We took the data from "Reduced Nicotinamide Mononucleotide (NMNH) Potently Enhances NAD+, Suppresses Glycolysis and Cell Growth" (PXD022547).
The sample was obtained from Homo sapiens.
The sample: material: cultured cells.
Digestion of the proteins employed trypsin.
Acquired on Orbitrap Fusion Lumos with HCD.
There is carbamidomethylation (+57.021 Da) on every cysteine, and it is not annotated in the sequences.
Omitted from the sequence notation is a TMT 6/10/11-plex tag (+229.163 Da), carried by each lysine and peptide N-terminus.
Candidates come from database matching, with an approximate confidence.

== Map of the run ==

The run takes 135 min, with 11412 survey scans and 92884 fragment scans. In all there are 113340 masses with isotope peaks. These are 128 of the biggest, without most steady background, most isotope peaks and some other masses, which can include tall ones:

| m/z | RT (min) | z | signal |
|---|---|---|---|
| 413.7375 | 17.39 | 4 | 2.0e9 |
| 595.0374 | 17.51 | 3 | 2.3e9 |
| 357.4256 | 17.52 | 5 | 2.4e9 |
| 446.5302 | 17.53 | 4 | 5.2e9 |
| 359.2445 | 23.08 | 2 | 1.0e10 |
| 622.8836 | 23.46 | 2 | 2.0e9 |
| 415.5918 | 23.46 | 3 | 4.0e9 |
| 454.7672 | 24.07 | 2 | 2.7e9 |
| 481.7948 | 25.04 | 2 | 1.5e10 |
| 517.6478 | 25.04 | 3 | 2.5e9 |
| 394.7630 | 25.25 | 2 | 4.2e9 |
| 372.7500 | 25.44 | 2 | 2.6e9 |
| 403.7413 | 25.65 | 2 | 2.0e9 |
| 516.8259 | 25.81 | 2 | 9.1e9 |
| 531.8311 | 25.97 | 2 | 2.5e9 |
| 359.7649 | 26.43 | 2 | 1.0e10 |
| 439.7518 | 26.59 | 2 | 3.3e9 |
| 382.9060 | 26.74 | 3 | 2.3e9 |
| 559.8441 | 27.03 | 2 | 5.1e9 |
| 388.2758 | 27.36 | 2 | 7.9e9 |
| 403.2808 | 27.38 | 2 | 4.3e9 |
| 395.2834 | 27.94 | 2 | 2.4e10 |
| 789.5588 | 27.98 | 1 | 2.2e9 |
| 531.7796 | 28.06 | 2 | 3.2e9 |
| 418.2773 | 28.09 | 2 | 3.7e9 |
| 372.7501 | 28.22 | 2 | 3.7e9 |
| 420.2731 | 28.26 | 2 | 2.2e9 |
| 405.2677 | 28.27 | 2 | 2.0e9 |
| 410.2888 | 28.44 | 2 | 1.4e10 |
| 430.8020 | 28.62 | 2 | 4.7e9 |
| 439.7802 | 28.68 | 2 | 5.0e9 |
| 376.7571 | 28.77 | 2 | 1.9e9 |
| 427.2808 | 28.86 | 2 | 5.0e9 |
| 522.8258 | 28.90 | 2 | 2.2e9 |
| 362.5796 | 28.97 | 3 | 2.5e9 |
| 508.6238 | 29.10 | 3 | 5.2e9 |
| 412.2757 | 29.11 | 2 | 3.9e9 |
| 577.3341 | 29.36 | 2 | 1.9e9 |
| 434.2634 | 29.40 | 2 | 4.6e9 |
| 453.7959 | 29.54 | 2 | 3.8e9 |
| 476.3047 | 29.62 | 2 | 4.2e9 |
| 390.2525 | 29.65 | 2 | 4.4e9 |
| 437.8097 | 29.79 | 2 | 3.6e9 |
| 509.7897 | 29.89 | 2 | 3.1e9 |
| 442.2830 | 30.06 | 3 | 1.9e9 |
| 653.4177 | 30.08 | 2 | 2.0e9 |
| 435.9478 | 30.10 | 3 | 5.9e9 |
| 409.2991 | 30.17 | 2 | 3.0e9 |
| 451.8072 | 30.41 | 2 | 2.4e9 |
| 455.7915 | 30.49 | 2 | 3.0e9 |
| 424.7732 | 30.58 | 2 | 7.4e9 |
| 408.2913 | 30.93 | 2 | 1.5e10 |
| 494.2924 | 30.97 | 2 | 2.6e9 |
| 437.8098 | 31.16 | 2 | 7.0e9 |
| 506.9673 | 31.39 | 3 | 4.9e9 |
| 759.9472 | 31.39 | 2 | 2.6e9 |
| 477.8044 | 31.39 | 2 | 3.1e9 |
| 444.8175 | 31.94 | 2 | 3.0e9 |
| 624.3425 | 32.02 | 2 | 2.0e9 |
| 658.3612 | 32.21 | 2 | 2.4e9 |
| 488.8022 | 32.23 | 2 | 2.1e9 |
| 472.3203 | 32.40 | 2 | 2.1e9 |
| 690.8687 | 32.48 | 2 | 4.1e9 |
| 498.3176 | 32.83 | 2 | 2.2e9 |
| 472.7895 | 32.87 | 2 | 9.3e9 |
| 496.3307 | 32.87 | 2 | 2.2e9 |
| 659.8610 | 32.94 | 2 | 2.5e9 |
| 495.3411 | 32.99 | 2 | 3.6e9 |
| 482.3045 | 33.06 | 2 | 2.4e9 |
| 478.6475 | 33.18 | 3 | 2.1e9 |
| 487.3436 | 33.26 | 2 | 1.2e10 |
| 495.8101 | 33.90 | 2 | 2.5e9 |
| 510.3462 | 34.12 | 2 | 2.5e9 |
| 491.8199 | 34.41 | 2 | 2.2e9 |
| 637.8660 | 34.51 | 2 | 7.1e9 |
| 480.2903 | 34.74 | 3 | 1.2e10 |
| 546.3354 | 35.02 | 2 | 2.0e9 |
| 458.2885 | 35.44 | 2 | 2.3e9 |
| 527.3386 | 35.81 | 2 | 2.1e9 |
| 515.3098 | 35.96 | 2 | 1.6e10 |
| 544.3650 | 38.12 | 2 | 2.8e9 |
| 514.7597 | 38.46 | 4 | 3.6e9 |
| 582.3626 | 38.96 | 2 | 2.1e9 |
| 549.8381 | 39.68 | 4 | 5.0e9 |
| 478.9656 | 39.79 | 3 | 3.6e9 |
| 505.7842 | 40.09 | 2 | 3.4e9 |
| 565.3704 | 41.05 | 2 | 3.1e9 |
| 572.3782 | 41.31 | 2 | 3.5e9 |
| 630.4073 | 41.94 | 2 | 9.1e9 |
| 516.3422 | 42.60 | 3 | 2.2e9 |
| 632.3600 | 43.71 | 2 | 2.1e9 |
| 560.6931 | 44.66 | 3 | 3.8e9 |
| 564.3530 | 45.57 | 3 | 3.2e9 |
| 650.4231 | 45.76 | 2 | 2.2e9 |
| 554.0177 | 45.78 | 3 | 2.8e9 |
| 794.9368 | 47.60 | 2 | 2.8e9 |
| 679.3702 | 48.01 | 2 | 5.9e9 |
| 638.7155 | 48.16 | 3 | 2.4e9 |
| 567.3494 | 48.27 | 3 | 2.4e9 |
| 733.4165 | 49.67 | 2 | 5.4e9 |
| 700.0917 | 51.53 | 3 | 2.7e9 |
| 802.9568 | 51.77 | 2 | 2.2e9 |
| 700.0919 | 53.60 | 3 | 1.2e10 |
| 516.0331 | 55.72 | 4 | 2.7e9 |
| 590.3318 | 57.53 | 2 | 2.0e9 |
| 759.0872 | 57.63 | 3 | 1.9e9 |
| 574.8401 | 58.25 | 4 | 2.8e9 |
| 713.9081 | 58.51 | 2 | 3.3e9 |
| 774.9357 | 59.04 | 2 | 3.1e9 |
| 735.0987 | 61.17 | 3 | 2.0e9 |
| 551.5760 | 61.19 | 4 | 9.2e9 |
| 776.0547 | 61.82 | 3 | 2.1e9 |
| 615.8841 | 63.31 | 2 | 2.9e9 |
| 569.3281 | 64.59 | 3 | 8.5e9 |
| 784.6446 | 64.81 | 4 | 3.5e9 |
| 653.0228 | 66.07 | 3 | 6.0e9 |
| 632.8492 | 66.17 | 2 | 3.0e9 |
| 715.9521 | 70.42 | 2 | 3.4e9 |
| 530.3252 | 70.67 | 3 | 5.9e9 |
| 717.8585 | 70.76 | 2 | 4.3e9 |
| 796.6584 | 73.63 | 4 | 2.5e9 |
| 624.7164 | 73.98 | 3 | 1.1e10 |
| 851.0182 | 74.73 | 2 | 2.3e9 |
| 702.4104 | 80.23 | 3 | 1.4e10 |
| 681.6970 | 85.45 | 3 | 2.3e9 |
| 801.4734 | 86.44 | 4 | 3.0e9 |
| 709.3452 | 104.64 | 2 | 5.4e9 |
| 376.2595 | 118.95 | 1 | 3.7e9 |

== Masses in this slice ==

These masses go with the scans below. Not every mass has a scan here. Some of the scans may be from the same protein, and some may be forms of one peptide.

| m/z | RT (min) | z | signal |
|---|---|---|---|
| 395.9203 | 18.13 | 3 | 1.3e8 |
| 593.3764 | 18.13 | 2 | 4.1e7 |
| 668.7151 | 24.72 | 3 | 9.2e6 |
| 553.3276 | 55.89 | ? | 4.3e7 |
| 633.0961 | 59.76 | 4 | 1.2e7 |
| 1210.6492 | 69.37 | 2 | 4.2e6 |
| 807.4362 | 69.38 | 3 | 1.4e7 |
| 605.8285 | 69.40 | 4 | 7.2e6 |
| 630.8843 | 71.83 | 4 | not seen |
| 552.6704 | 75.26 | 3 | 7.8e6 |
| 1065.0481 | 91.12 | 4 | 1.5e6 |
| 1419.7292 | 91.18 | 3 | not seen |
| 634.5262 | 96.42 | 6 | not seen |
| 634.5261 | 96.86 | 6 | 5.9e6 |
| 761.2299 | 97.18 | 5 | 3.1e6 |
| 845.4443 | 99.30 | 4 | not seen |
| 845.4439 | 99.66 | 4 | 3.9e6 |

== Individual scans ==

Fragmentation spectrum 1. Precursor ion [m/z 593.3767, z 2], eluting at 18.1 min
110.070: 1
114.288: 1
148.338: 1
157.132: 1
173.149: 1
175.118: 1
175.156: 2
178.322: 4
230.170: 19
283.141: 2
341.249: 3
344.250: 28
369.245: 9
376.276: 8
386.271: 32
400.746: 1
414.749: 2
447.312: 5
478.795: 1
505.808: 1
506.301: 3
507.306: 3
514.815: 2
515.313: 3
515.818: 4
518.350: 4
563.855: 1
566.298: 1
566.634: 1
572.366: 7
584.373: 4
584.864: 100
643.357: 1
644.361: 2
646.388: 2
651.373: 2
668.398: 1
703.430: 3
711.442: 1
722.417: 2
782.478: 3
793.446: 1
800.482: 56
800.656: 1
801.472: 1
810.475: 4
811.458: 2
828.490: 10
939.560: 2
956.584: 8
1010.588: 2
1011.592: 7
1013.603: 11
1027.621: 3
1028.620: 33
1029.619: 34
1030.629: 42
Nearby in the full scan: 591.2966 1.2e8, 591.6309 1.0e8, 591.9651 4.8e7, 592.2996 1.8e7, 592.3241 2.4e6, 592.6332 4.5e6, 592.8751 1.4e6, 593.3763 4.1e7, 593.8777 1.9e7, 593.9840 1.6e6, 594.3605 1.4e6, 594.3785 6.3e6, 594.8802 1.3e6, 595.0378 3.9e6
Candidates:
1. RPGQAAK (confidence 0.98)
Protein: Protein transport protein Sec16A (SEC16A, O15027)
Labelled peaks: 230.17 intact tag; 283.14 internal PGQ; 376.28 y1; 386.27 b1; 400.75 y6(2+); 447.31 y2; 518.35 y3; 584.37 precursor-H2O(2+); 584.86 precursor-NH3(2+); 651.37 b4-NH3; 668.40 b4; 703.43 y5; 722.42 b5-NH3; 782.48 a6; 793.45 b6-NH3; 800.48 y6; 810.48 b6

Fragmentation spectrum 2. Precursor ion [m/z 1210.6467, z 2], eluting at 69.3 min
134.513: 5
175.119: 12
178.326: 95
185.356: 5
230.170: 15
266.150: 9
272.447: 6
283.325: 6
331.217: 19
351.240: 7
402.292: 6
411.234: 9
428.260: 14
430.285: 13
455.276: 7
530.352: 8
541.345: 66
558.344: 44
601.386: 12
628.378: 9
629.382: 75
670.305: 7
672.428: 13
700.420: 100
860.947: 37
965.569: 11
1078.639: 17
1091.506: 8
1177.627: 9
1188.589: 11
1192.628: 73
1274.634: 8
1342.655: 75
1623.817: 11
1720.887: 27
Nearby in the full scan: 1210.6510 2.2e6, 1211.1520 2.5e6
Candidates:
1. TVQAAPPALPGPPGAPVNMYSR (confidence 0.99)
Protein: Protein transport protein Sec16A (SEC16A, O15027)
Labelled peaks: 175.12 y1; 230.17 intact tag; 266.15 internal APP; 331.22 b1; 402.29 a2; 430.29 b2; 530.35 a3; 558.34 b3; 601.39 a4; 629.38 b4; 670.31 y5; 672.43 a5; 700.42 b5; 860.95 y17(2+); 965.57 b8; 1078.64 b9; 1188.59 y11; 1342.66 y13; 1623.82 y16; 1720.89 y17

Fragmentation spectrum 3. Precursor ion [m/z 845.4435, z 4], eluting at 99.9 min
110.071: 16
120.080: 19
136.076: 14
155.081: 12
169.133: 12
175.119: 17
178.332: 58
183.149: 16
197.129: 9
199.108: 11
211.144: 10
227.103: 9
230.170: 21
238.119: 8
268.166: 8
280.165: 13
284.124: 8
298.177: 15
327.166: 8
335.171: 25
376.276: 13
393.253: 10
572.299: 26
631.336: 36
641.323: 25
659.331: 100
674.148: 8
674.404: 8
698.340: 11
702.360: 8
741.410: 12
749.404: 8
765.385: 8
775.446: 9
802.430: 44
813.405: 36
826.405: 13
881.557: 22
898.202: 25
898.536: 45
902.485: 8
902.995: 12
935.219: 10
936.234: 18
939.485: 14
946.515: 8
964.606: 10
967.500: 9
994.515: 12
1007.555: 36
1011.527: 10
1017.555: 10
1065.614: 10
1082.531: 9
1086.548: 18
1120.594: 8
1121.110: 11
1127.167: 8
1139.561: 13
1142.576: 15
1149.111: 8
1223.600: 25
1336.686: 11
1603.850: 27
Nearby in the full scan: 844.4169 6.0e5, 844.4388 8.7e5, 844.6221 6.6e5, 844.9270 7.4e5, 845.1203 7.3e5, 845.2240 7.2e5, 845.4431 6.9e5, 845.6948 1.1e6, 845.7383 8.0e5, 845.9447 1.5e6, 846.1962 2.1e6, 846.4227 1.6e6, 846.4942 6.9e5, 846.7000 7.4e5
Candidates:
1. GGGGGGSPGPTAGPEPLSLPGILHFIQHEWAR (confidence 0.90)
Protein: Striatin-4 (STRN4, Q9NRL3)
Labelled peaks: 110.07 immonium H; 120.08 immonium F; 155.08 internal PG; 175.12 y1; 183.15 internal PL-CO; 199.11 internal PT; 211.14 internal PL; 227.10 internal PE; 230.17 intact tag; 268.17 internal LPG; 280.17 internal PLS-H2O; 284.12 internal GPE; 298.18 internal PLS; 327.17 internal GPTA; 572.30 b6; 631.34 a7; 641.32 b7-H2O; 659.33 b7; 698.34 y5; 802.43 y13(2+); 813.41 b9; 826.41 y6; 902.49 y15(2+); 939.49 y7; 1007.56 y17(2+); 1082.53 b12; 1086.55 y8; 1120.59 y19(2+); 1139.56 b13; 1149.11 y20(2+); 1223.60 y9; 1336.69 y10; 1603.85 y13

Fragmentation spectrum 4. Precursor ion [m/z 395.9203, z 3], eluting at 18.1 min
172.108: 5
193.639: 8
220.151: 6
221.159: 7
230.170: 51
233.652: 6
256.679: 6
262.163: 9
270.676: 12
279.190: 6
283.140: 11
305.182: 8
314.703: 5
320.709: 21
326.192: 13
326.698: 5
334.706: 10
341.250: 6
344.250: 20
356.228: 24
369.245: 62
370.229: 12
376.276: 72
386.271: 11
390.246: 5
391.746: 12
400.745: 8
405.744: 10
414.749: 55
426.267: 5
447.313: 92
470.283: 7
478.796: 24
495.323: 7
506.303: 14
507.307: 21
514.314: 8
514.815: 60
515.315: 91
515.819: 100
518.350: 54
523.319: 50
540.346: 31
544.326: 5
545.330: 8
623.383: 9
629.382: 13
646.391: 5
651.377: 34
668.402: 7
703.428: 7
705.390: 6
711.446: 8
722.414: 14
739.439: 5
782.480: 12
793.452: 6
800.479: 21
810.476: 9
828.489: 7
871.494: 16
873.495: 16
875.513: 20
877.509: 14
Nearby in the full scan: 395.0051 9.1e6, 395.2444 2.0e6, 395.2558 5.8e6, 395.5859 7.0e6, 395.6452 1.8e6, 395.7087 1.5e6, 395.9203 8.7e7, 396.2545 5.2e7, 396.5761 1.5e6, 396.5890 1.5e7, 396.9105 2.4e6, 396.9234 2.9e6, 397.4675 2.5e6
The same neutral mass as scan 1, at another charge and at about the same time. The peaks in common include that scan's b4, b6, y1, y2, y3, y5, y6 and y6(2+).
Candidates:
1. RPGQAAK (confidence 0.99)
Protein: Protein transport protein Sec16A (SEC16A, O15027)
Labelled peaks: 193.64 b1(2+); 230.17 intact tag; 233.65 b2-NH3(2+); 262.16 b3-NH3(2+); 270.68 b3(2+); 283.14 internal PGQ; 326.19 b4-NH3(2+); 334.71 b4(2+); 370.23 b5(2+); 376.28 y1; 386.27 b1; 390.25 precursor-NH3(3+); 400.75 y6(2+); 405.74 b6(2+); 447.31 y2; 518.35 y3; 523.32 b3-NH3; 540.35 b3; 629.38 y4-NH3; 651.38 b4-NH3; 668.40 b4; 703.43 y5; 711.45 a5; 722.41 b5-NH3; 739.44 b5; 782.48 a6; 793.45 b6-NH3; 800.48 y6; 810.48 b6

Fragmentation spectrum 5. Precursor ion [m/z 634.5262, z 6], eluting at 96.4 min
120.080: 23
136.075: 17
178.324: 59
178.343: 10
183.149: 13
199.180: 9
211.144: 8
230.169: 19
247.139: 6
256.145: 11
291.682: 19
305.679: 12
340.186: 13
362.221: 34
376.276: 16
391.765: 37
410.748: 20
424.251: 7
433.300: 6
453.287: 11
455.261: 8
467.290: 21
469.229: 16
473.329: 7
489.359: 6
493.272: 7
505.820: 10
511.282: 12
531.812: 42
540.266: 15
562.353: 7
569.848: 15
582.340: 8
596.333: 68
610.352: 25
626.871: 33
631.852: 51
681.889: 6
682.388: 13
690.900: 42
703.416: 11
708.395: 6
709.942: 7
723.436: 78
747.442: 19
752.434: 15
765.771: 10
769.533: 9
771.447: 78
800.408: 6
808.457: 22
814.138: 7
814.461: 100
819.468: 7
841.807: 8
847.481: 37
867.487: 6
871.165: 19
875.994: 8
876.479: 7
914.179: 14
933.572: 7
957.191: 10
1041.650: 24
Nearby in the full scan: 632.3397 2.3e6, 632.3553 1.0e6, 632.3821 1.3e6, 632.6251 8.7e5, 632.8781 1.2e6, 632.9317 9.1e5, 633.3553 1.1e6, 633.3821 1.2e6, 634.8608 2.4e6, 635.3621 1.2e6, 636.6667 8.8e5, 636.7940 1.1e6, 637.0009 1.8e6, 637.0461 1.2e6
Candidates:
1. GHSVLPLEEAVEGFKEQIQNQLDHLKR (confidence 0.99)
Protein: Zinc finger protein RFP (TRIM27, P14373)
Labelled peaks: 120.08 immonium F; 183.15 internal LP-CO; 211.14 internal LP; 230.17 intact tag; 247.14 b3-H2O(2+); 256.15 b3(2+); 305.68 b4(2+); 340.19 internal PLE; 362.22 b5(2+); 391.77 y4(2+); 410.75 b6(2+); 424.25 b2; 467.29 b7(2+); 469.23 internal PLEE; 493.27 b3-H2O; 505.82 y6(2+); 511.28 b3; 531.81 b8(2+); 540.27 internal PLEEA; 562.35 internal GFK; 569.85 y7(2+); 596.33 b9(2+); 610.35 b4; 626.87 y8(2+); 631.85 b10(2+); 681.89 y9-H2O(2+); 682.39 y9-NH3(2+); 690.90 y9(2+); 703.42 y13(3+); 723.44 b5; 747.44 y10(2+); 752.43 y14(3+); 771.45 y15(3+); 814.46 y16(3+); 847.48 y17(3+); 867.49 y12-NH3(2+); 871.17 y18(3+); 875.99 y12(2+); 914.18 y19(3+); 933.57 b7; 957.19 y20(3+)

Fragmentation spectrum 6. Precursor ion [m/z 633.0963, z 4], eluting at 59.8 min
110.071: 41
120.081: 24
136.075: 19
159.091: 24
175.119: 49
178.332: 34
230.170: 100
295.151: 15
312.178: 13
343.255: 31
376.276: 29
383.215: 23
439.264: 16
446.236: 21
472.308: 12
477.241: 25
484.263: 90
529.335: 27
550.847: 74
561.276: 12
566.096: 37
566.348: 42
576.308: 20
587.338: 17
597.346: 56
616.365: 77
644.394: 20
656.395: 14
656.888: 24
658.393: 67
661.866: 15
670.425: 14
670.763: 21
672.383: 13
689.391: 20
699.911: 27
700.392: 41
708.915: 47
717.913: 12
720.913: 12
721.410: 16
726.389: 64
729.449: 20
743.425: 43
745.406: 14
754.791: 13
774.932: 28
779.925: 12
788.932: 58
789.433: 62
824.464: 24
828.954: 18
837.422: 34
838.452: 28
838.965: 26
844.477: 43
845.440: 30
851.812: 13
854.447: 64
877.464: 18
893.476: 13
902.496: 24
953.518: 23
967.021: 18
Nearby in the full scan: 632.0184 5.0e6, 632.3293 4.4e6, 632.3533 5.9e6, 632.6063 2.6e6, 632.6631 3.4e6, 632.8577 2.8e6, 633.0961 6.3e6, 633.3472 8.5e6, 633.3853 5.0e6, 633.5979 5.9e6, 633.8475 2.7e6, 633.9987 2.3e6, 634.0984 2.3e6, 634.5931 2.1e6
Candidates:
1. LWSLDNKTCVQEITAHR (confidence 0.99)
Protein: Striatin-4 (STRN4, Q9NRL3)
Labelled peaks: 110.07 immonium H; 159.09 immonium W; 175.12 y1; 230.17 intact tag; 295.15 y2-NH3; 312.18 y2; 343.26 b1; 383.22 y3; 472.31 internal NK; 484.26 y4; 529.34 b2; 587.34 internal DNK; 597.35 y5; 616.37 b3; 658.39 b7(2+); 699.91 b8-H2O(2+); 708.92 b8(2+); 726.39 y6; 729.45 b4; 779.93 b9-H2O(2+); 788.93 b9(2+); 789.43 b9(2+) iso1; 837.42 y7-NH3; 844.48 b5; 854.45 y7; 902.50 b11(2+); 953.52 y8; 967.02 b12(2+)

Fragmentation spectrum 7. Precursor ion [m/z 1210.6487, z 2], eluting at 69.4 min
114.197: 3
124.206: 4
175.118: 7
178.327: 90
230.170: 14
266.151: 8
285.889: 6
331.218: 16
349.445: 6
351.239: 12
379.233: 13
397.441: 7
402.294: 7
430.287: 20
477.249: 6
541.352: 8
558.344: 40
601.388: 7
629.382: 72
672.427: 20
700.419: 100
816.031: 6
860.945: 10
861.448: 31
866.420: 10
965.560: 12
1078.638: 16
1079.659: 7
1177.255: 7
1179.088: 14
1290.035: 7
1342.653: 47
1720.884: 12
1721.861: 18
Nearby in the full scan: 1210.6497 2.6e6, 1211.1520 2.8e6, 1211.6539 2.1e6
The same precursor as scan 2 and at about the same time. The peaks in common include scan 2's b4, b5, b8, b9, y1, y13, y17 and y17(2+).
Candidates:
1. TVQAAPPALPGPPGAPVNMYSR (confidence 0.90)
Protein: Protein transport protein Sec16A (SEC16A, O15027)
Labelled peaks: 175.12 y1; 230.17 intact tag; 266.15 internal APP; 331.22 b1; 379.23 internal PPAL; 402.29 a2; 430.29 b2; 477.25 internal PGPPGA; 558.34 b3; 601.39 a4; 629.38 b4; 672.43 a5; 700.42 b5; 860.95 y17(2+); 866.42 y7; 965.56 b8; 1078.64 b9; 1342.65 y13; 1720.88 y17

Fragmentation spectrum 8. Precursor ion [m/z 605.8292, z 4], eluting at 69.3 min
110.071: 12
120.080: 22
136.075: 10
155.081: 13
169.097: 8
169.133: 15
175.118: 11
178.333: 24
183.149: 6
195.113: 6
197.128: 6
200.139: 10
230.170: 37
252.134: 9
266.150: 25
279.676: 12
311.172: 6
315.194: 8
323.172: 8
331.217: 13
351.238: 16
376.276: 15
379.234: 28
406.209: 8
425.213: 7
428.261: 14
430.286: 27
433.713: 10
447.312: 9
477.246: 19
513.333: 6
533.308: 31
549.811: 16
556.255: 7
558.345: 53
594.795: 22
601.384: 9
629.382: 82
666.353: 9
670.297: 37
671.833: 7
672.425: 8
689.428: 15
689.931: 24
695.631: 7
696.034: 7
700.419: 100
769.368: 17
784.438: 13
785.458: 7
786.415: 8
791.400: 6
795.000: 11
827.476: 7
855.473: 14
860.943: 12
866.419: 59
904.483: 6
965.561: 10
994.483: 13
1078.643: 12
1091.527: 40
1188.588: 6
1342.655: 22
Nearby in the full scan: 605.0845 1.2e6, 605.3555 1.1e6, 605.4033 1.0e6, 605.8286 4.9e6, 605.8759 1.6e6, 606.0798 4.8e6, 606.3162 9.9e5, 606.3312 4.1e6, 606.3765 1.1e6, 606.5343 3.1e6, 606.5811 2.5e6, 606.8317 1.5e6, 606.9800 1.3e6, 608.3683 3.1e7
The same neutral mass as scan 7, in a different charge state and at about the same time. The peaks in common include scan 7's b4, b5, b8, b9, y1, y7, y13 and y17(2+).
Candidates:
1. TVQAAPPALPGPPGAPVNMYSR (confidence 0.99)
Protein: Protein transport protein Sec16A (SEC16A, O15027)
Labelled peaks: 136.08 immonium Y; 155.08 internal PG; 169.10 internal AP; 169.13 internal PV-CO; 175.12 y1; 195.11 internal PP; 197.13 internal PV; 230.17 intact tag; 252.13 internal PGP; 266.15 internal APP; 311.17 internal PVN; 323.17 internal PPGA; 331.22 b1; 379.23 internal PPAL; 406.21 internal PGPPG; 425.21 y3; 430.29 b2; 433.71 y7(2+); 477.25 internal PGPPGA; 533.31 internal PPALPG; 556.26 y4; 558.35 b3; 594.80 y11(2+); 601.38 a4; 629.38 b4; 670.30 y5; 671.83 y13(2+); 672.43 a5; 700.42 b5; 769.37 y6; 860.94 y17(2+); 866.42 y7; 965.56 b8; 994.48 y9; 1078.64 b9; 1091.53 y10; 1188.59 y11; 1342.66 y13

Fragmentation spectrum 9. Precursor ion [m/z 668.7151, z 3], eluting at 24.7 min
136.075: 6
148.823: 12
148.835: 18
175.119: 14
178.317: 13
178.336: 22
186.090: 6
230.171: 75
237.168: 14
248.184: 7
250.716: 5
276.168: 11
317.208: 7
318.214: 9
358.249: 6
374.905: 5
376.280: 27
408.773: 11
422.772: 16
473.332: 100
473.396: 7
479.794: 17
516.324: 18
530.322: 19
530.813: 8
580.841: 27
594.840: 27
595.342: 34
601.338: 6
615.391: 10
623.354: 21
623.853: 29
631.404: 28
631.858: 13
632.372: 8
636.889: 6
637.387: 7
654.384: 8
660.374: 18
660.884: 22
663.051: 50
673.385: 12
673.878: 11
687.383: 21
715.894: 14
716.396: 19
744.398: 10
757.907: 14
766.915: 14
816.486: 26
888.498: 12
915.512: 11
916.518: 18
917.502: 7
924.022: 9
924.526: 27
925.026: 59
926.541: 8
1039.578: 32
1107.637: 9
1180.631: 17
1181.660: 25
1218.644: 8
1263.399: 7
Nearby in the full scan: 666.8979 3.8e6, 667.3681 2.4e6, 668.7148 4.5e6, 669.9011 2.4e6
Candidates:
1. GKAENTEGQGTPK (confidence 0.99)
Protein: DnaJ homolog subfamily C member 17 (DNAJC17, Q9NVM6)
Labelled peaks: 230.17 intact tag; 237.17 y2(2+); 358.25 b3(2+); 376.28 y1; 422.77 b4(2+); 473.33 y2; 479.79 b5(2+); 530.32 b6(2+); 594.84 b7(2+); 595.34 b7(2+) iso1; 623.35 b8(2+); 623.85 b8(2+) iso1; 631.40 y4; 663.05 precursor-NH3(3+); 687.38 b9(2+); 715.89 b10(2+); 716.40 b10(2+) iso1; 757.91 b11-NH3(2+); 816.49 y6

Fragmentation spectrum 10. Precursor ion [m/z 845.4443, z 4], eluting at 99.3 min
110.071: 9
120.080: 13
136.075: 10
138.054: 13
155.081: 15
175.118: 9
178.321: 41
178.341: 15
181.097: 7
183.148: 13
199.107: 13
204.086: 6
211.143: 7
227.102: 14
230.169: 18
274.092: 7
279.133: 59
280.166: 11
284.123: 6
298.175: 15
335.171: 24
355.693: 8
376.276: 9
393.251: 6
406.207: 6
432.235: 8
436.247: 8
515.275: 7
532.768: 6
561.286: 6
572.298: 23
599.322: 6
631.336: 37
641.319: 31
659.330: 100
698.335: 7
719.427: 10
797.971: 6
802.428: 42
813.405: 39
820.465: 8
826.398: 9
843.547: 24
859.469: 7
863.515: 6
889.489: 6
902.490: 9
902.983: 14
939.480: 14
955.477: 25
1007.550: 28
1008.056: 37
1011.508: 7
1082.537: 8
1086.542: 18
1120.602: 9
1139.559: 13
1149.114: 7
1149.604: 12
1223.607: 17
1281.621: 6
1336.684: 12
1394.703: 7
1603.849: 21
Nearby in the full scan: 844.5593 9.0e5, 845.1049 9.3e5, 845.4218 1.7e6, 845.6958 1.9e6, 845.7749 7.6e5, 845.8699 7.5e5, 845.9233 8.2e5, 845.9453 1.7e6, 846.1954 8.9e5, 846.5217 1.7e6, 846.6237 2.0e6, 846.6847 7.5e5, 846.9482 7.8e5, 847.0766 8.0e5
The same precursor as scan 3. Shared peaks include that scan's y9, y10, y13, y13(2+), y15(2+), y17(2+), y19(2+) and y20(2+).
Candidates:
1. GGGGGGSPGPTAGPEPLSLPGILHFIQHEWAR (confidence 0.99)
Protein: Striatin-4 (STRN4, Q9NRL3)
Labelled peaks: 110.07 immonium H; 120.08 immonium F; 155.08 internal PG; 175.12 y1; 181.10 internal PT-H2O; 183.15 internal PL-CO; 199.11 internal PT; 211.14 internal PL; 227.10 internal PE; 230.17 intact tag; 280.17 internal PLS-H2O; 284.12 internal GPE; 298.18 internal PLS; 432.24 y3; 515.28 b5; 561.29 y4; 572.30 b6; 631.34 a7; 641.32 b7-H2O; 659.33 b7; 698.34 y5; 802.43 y13(2+); 813.41 b9; 826.40 y6; 902.49 y15(2+); 939.48 y7; 1007.55 y17(2+); 1008.06 y17(2+) iso1; 1011.51 b11; 1082.54 b12; 1086.54 y8; 1120.60 y19(2+); 1139.56 b13; 1149.11 y20(2+); 1223.61 y9; 1336.68 y10; 1603.85 y13

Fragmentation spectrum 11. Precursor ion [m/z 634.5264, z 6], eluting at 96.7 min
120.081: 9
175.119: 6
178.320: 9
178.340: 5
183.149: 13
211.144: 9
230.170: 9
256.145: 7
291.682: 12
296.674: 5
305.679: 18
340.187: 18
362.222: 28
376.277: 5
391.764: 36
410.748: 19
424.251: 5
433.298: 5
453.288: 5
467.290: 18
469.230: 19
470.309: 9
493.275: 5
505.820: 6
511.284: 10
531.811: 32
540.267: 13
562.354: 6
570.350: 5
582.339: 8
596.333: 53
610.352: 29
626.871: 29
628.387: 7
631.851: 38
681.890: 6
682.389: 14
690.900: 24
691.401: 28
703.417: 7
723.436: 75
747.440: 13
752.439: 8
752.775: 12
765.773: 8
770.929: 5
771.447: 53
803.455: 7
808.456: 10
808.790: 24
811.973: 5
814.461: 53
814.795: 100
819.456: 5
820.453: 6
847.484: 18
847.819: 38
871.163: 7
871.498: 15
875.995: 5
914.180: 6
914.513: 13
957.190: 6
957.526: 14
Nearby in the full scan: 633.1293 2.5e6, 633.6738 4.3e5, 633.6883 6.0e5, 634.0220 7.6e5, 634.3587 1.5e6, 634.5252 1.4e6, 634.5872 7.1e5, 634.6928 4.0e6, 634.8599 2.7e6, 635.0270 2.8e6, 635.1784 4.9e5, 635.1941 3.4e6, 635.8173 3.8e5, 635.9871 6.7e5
The same precursor as scan 5 and at about the same time. Shared peaks include scan 5's y13(3+), y14(3+), y15(3+), y16(3+), y17(3+), y18(3+), y19(3+) and y20(3+).
Candidates:
1. GHSVLPLEEAVEGFKEQIQNQLDHLKR (confidence 0.99)
Protein: Zinc finger protein RFP (TRIM27, P14373)
Labelled peaks: 120.08 immonium F; 175.12 y1; 183.15 internal LP-CO; 211.14 internal LP; 230.17 intact tag; 256.15 b3(2+); 296.67 b4-H2O(2+); 305.68 b4(2+); 340.19 internal PLE; 362.22 b5(2+); 391.76 y4(2+); 410.75 b6(2+); 424.25 b2; 467.29 b7(2+); 469.23 internal PLEE; 493.28 b3-H2O; 505.82 y6(2+); 511.28 b3; 531.81 b8(2+); 540.27 internal PLEEA; 562.35 internal GFK; 596.33 b9(2+); 610.35 b4; 626.87 y8(2+); 631.85 b10(2+); 681.89 y9-H2O(2+); 682.39 y9-NH3(2+); 690.90 y9(2+); 691.40 internal EGFK; 703.42 y13(3+); 723.44 b5; 747.44 y10(2+); 752.44 y14(3+); 752.78 y14(3+) iso1; 771.45 y15(3+); 814.46 y16(3+); 814.80 y16(3+) iso1; 847.48 y17(3+); 847.82 y17(3+) iso1; 871.16 y18(3+); 871.50 y18(3+) iso1; 876.00 y12(2+); 914.18 y19(3+); 914.51 y19(3+) iso1; 957.19 y20(3+); 957.53 y20(3+) iso1

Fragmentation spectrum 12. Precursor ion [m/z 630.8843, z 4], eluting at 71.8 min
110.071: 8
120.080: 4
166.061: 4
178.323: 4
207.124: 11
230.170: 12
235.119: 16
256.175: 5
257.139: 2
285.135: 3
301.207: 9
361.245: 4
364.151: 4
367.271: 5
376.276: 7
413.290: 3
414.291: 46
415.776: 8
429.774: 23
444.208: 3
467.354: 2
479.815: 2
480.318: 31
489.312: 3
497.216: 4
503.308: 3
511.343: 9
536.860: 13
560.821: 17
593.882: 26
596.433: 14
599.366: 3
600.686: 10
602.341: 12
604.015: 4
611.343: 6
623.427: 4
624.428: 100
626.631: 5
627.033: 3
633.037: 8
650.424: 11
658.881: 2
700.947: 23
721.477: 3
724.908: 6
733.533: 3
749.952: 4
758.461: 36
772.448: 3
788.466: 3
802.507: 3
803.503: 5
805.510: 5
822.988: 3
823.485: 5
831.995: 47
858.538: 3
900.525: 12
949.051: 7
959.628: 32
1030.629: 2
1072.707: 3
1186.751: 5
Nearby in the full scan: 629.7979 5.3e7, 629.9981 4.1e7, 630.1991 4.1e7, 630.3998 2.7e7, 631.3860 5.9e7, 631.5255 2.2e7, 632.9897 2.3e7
Candidates:
1. ALPLPHFDTINLPEKK (confidence 0.99)
Protein: Targeting protein for Xklp2 (TPX2, Q9ULW0)
Labelled peaks: 110.07 immonium H; 120.08 immonium F; 207.12 internal PH-CO; 230.17 intact tag; 235.12 internal PH; 257.14 internal HF-CO; 285.14 internal HF; 301.21 b1; 364.15 internal FDT; 367.27 y2(2+); 376.28 y1; 414.29 b2; 429.77 b6(2+); 444.21 internal DTIN; 480.32 y4(2+); 497.22 internal PHFD; 503.31 b7(2+); 511.34 b3; 536.86 y5(2+); 560.82 b8(2+); 593.88 y6(2+); 596.43 a4; 600.69 y11(3+); 602.34 b9-H2O(2+); 611.34 b9(2+); 624.43 b4; 626.63 precursor-NH3(4+); 633.04 y12(3+); 650.42 y7(2+); 658.88 b10-H2O(2+); 700.95 y8(2+); 721.48 b5; 724.91 b11(2+); 733.53 y2; 749.95 y9-NH3(2+); 758.46 y9(2+); 772.45 b12-H2O(2+); 822.99 y10-H2O(2+); 823.49 y10-NH3(2+); 832.00 y10(2+); 858.54 b6; 900.53 y11(2+); 949.05 y12(2+); 959.63 y4; 1072.71 y5; 1186.75 y6

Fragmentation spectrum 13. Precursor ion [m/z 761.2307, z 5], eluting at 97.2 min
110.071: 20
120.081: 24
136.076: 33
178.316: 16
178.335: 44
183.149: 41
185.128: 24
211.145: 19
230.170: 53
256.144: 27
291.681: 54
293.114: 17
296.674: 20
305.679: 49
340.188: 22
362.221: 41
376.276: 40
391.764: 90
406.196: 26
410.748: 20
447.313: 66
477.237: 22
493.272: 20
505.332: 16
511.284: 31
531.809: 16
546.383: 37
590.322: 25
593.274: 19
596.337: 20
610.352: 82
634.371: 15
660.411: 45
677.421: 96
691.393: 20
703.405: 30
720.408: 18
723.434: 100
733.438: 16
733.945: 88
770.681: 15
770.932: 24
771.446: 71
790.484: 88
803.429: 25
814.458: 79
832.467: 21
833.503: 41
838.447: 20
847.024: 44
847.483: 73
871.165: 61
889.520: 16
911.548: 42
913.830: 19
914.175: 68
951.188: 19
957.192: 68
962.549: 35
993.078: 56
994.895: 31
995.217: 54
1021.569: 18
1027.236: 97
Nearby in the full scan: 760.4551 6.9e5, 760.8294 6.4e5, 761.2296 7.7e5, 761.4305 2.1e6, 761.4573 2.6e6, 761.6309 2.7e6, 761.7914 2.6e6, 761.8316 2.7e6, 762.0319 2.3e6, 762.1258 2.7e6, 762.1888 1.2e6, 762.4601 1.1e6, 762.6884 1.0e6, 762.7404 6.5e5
Same neutral mass as scan 11, in a different charge state and at about the same time. Recurring here: that scan's b9(2+), y4(2+), y15(3+), y16(3+), y17(3+), y18(3+), y19(3+) and y20(3+).
Candidates:
1. GHSVLPLEEAVEGFKEQIQNQLDHLKR (confidence 0.90)
Protein: Zinc finger protein RFP (TRIM27, P14373)
Labelled peaks: 110.07 immonium H; 120.08 immonium F; 183.15 internal LP-CO; 211.15 internal LP; 230.17 intact tag; 256.14 b3(2+); 296.67 b4-H2O(2+); 305.68 b4(2+); 340.19 internal PLE; 362.22 b5(2+); 391.76 y4(2+); 410.75 b6(2+); 493.27 b3-H2O; 505.33 internal FK; 511.28 b3; 531.81 b8(2+); 596.34 b9(2+); 610.35 b4; 691.39 internal EGFK; 723.43 b5; 771.45 y15(3+); 814.46 y16(3+); 847.48 y17(3+); 871.17 y18(3+); 914.18 y19(3+); 957.19 y20(3+); 1027.24 y22(3+)

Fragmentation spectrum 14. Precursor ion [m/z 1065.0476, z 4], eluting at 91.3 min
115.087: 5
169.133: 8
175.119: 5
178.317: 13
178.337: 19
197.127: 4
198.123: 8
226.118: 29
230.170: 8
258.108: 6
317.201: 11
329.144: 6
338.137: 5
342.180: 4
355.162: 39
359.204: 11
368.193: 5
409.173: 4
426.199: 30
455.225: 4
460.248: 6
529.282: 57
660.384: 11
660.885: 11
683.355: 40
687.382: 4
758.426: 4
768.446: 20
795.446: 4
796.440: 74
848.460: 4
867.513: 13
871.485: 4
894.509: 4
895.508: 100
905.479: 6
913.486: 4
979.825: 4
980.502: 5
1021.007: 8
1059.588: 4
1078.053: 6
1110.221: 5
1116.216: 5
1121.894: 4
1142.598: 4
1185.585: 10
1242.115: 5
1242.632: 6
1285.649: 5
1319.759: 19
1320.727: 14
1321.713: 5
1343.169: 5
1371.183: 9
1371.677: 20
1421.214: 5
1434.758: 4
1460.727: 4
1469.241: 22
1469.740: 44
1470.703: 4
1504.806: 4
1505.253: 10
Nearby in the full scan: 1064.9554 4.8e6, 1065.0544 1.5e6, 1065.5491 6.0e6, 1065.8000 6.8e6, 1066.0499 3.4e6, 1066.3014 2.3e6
Candidates:
1. SPDPGIVPQEAPVGNSLSELSEENFDGKFANLTPSR (confidence 0.99)
Protein: Protein transport protein Sec16A (SEC16A, O15027)
Labelled peaks: 169.13 internal VP-CO; 175.12 y1; 197.13 internal VP; 198.12 internal PQ-CO; 226.12 internal PQ; 230.17 intact tag; 258.11 internal QE; 317.20 b1; 329.14 internal QEA; 342.18 y3-NH3; 355.16 internal PQE; 359.20 y3; 368.19 internal PVGN; 426.20 internal PQEA; 455.23 internal PVGNS; 460.25 y4; 529.28 b3; 660.38 y10(2+); 660.89 y10(2+) iso1; 683.36 b5; 687.38 y6; 758.43 y7; 768.45 a6; 796.44 b6; 848.46 y13(2+); 867.51 a7; 895.51 b7; 905.48 y8; 979.83 y25(3+); 1021.01 y16(2+); 1185.59 y19(2+); 1242.12 y20(2+); 1285.65 y21(2+); 1319.76 y10; 1371.18 y23(2+); 1371.68 y23(2+) iso1; 1460.73 y25-NH3(2+); 1469.24 y25(2+); 1469.74 y25(2+) iso1

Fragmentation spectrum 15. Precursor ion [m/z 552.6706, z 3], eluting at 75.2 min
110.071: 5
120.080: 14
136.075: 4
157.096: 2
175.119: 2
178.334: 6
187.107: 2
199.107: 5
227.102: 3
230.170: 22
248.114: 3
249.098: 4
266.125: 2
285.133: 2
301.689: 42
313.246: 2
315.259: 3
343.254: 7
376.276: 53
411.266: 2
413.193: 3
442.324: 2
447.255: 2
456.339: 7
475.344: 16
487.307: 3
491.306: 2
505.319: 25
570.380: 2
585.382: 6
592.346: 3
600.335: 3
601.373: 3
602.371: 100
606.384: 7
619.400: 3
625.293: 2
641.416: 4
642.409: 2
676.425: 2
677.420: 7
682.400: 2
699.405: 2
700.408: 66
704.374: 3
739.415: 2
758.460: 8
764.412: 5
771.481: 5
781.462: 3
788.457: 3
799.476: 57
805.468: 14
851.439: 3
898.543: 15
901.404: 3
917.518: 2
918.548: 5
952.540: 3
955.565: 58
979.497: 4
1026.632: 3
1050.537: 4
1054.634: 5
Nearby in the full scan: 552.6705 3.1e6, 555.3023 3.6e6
Candidates:
1. ILEDVVGVPEK (confidence 0.99)
Protein: Targeting protein for Xklp2 (TPX2, Q9ULW0)
Labelled peaks: 157.10 internal VG; 199.11 internal PE-CO; 227.10 internal PE; 230.17 intact tag; 301.69 y3(2+); 315.26 a1; 343.25 b1; 376.28 y1; 456.34 b2; 487.31 y2-H2O; 505.32 y2; 585.38 b3; 602.37 y3; 682.40 b4-H2O; 700.41 b4; 758.46 y5; 771.48 a5; 781.46 b5-H2O; 799.48 b5; 898.54 b6; 955.57 b7; 1054.63 b8

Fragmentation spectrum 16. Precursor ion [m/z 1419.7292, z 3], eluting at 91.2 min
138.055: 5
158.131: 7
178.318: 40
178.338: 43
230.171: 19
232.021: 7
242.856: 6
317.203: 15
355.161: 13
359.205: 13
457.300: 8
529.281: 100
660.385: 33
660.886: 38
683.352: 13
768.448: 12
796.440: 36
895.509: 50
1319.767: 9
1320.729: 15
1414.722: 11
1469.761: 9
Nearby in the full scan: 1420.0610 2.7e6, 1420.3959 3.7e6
Same neutral mass as scan 14, at another charge and at about the same time. Shared peaks include that scan's b1, b3, b5, b6, b7, y3, y10 and y10(2+).
Candidates:
1. SPDPGIVPQEAPVGNSLSELSEENFDGKFANLTPSR (confidence 0.60)
2. something unlisted (confidence 0.40)
Protein: Protein transport protein Sec16A (SEC16A, O15027), if the peptide is right
Labelled peaks: 230.17 intact tag; 317.20 b1; 355.16 internal PQE; 359.21 y3; 529.28 b3; 660.39 y10(2+); 660.89 y10(2+) iso1; 683.35 b5; 768.45 a6; 796.44 b6; 895.51 b7; 1319.77 y10

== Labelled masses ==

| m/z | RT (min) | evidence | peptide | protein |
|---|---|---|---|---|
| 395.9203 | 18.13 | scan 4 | RPGQAAK | SEC16A |
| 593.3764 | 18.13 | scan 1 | RPGQAAK | SEC16A |
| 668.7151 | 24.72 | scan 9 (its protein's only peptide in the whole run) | GKAENTEGQGTPK | DNAJC17 (rests on one peptide) |
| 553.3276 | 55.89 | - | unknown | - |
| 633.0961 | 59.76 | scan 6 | LWSLDNKTCVQEITAHR | STRN4 |
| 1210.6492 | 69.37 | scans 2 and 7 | TVQAAPPALPGPPGAPVNMYSR | SEC16A |
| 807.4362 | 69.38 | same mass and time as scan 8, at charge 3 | TVQAAPPALPGPPGAPVNMYSR | SEC16A |
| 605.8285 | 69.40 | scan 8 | TVQAAPPALPGPPGAPVNMYSR | SEC16A |
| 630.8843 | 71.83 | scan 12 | ALPLPHFDTINLPEKK | TPX2 |
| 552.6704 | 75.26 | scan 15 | ILEDVVGVPEK | TPX2 |
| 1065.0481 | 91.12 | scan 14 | SPDPGIVPQEAPVGNSLSELSEENFDGKFANLTPSR | SEC16A |
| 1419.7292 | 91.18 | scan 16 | SPDPGIVPQEAPVGNSLSELSEENFDGKFANLTPSR (uncertain) | SEC16A, if the peptide is right |
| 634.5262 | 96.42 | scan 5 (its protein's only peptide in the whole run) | GHSVLPLEEAVEGFKEQIQNQLDHLKR | TRIM27 (rests on one peptide) |
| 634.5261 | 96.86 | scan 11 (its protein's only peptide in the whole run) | GHSVLPLEEAVEGFKEQIQNQLDHLKR | TRIM27 (rests on one peptide) |
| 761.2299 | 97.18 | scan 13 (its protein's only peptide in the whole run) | GHSVLPLEEAVEGFKEQIQNQLDHLKR | TRIM27 (rests on one peptide) |
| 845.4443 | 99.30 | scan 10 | GGGGGGSPGPTAGPEPLSLPGILHFIQHEWAR | STRN4 |
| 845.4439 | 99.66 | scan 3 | GGGGGGSPGPTAGPEPLSLPGILHFIQHEWAR | STRN4 |

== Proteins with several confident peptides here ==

- Scans 1, 2, 4, 7, 8 and 14: 3 peptides of Protein transport protein Sec16A (SEC16A, O15027). These scans cover residues 2022-2057, 2090-2096 and 2163-2184 of its 2357 residues. Scan 16 may belong here too.
- Scans 3, 6 and 10: 2 peptides of Striatin-4 (STRN4, Q9NRL3). These scans cover residues 47-78 and 705-721 of its 753 residues.
- Scans 12 and 15: 2 peptides of Targeting protein for Xklp2 (TPX2, Q9ULW0). These scans cover residues 466-476 and 568-583 of its 747 residues.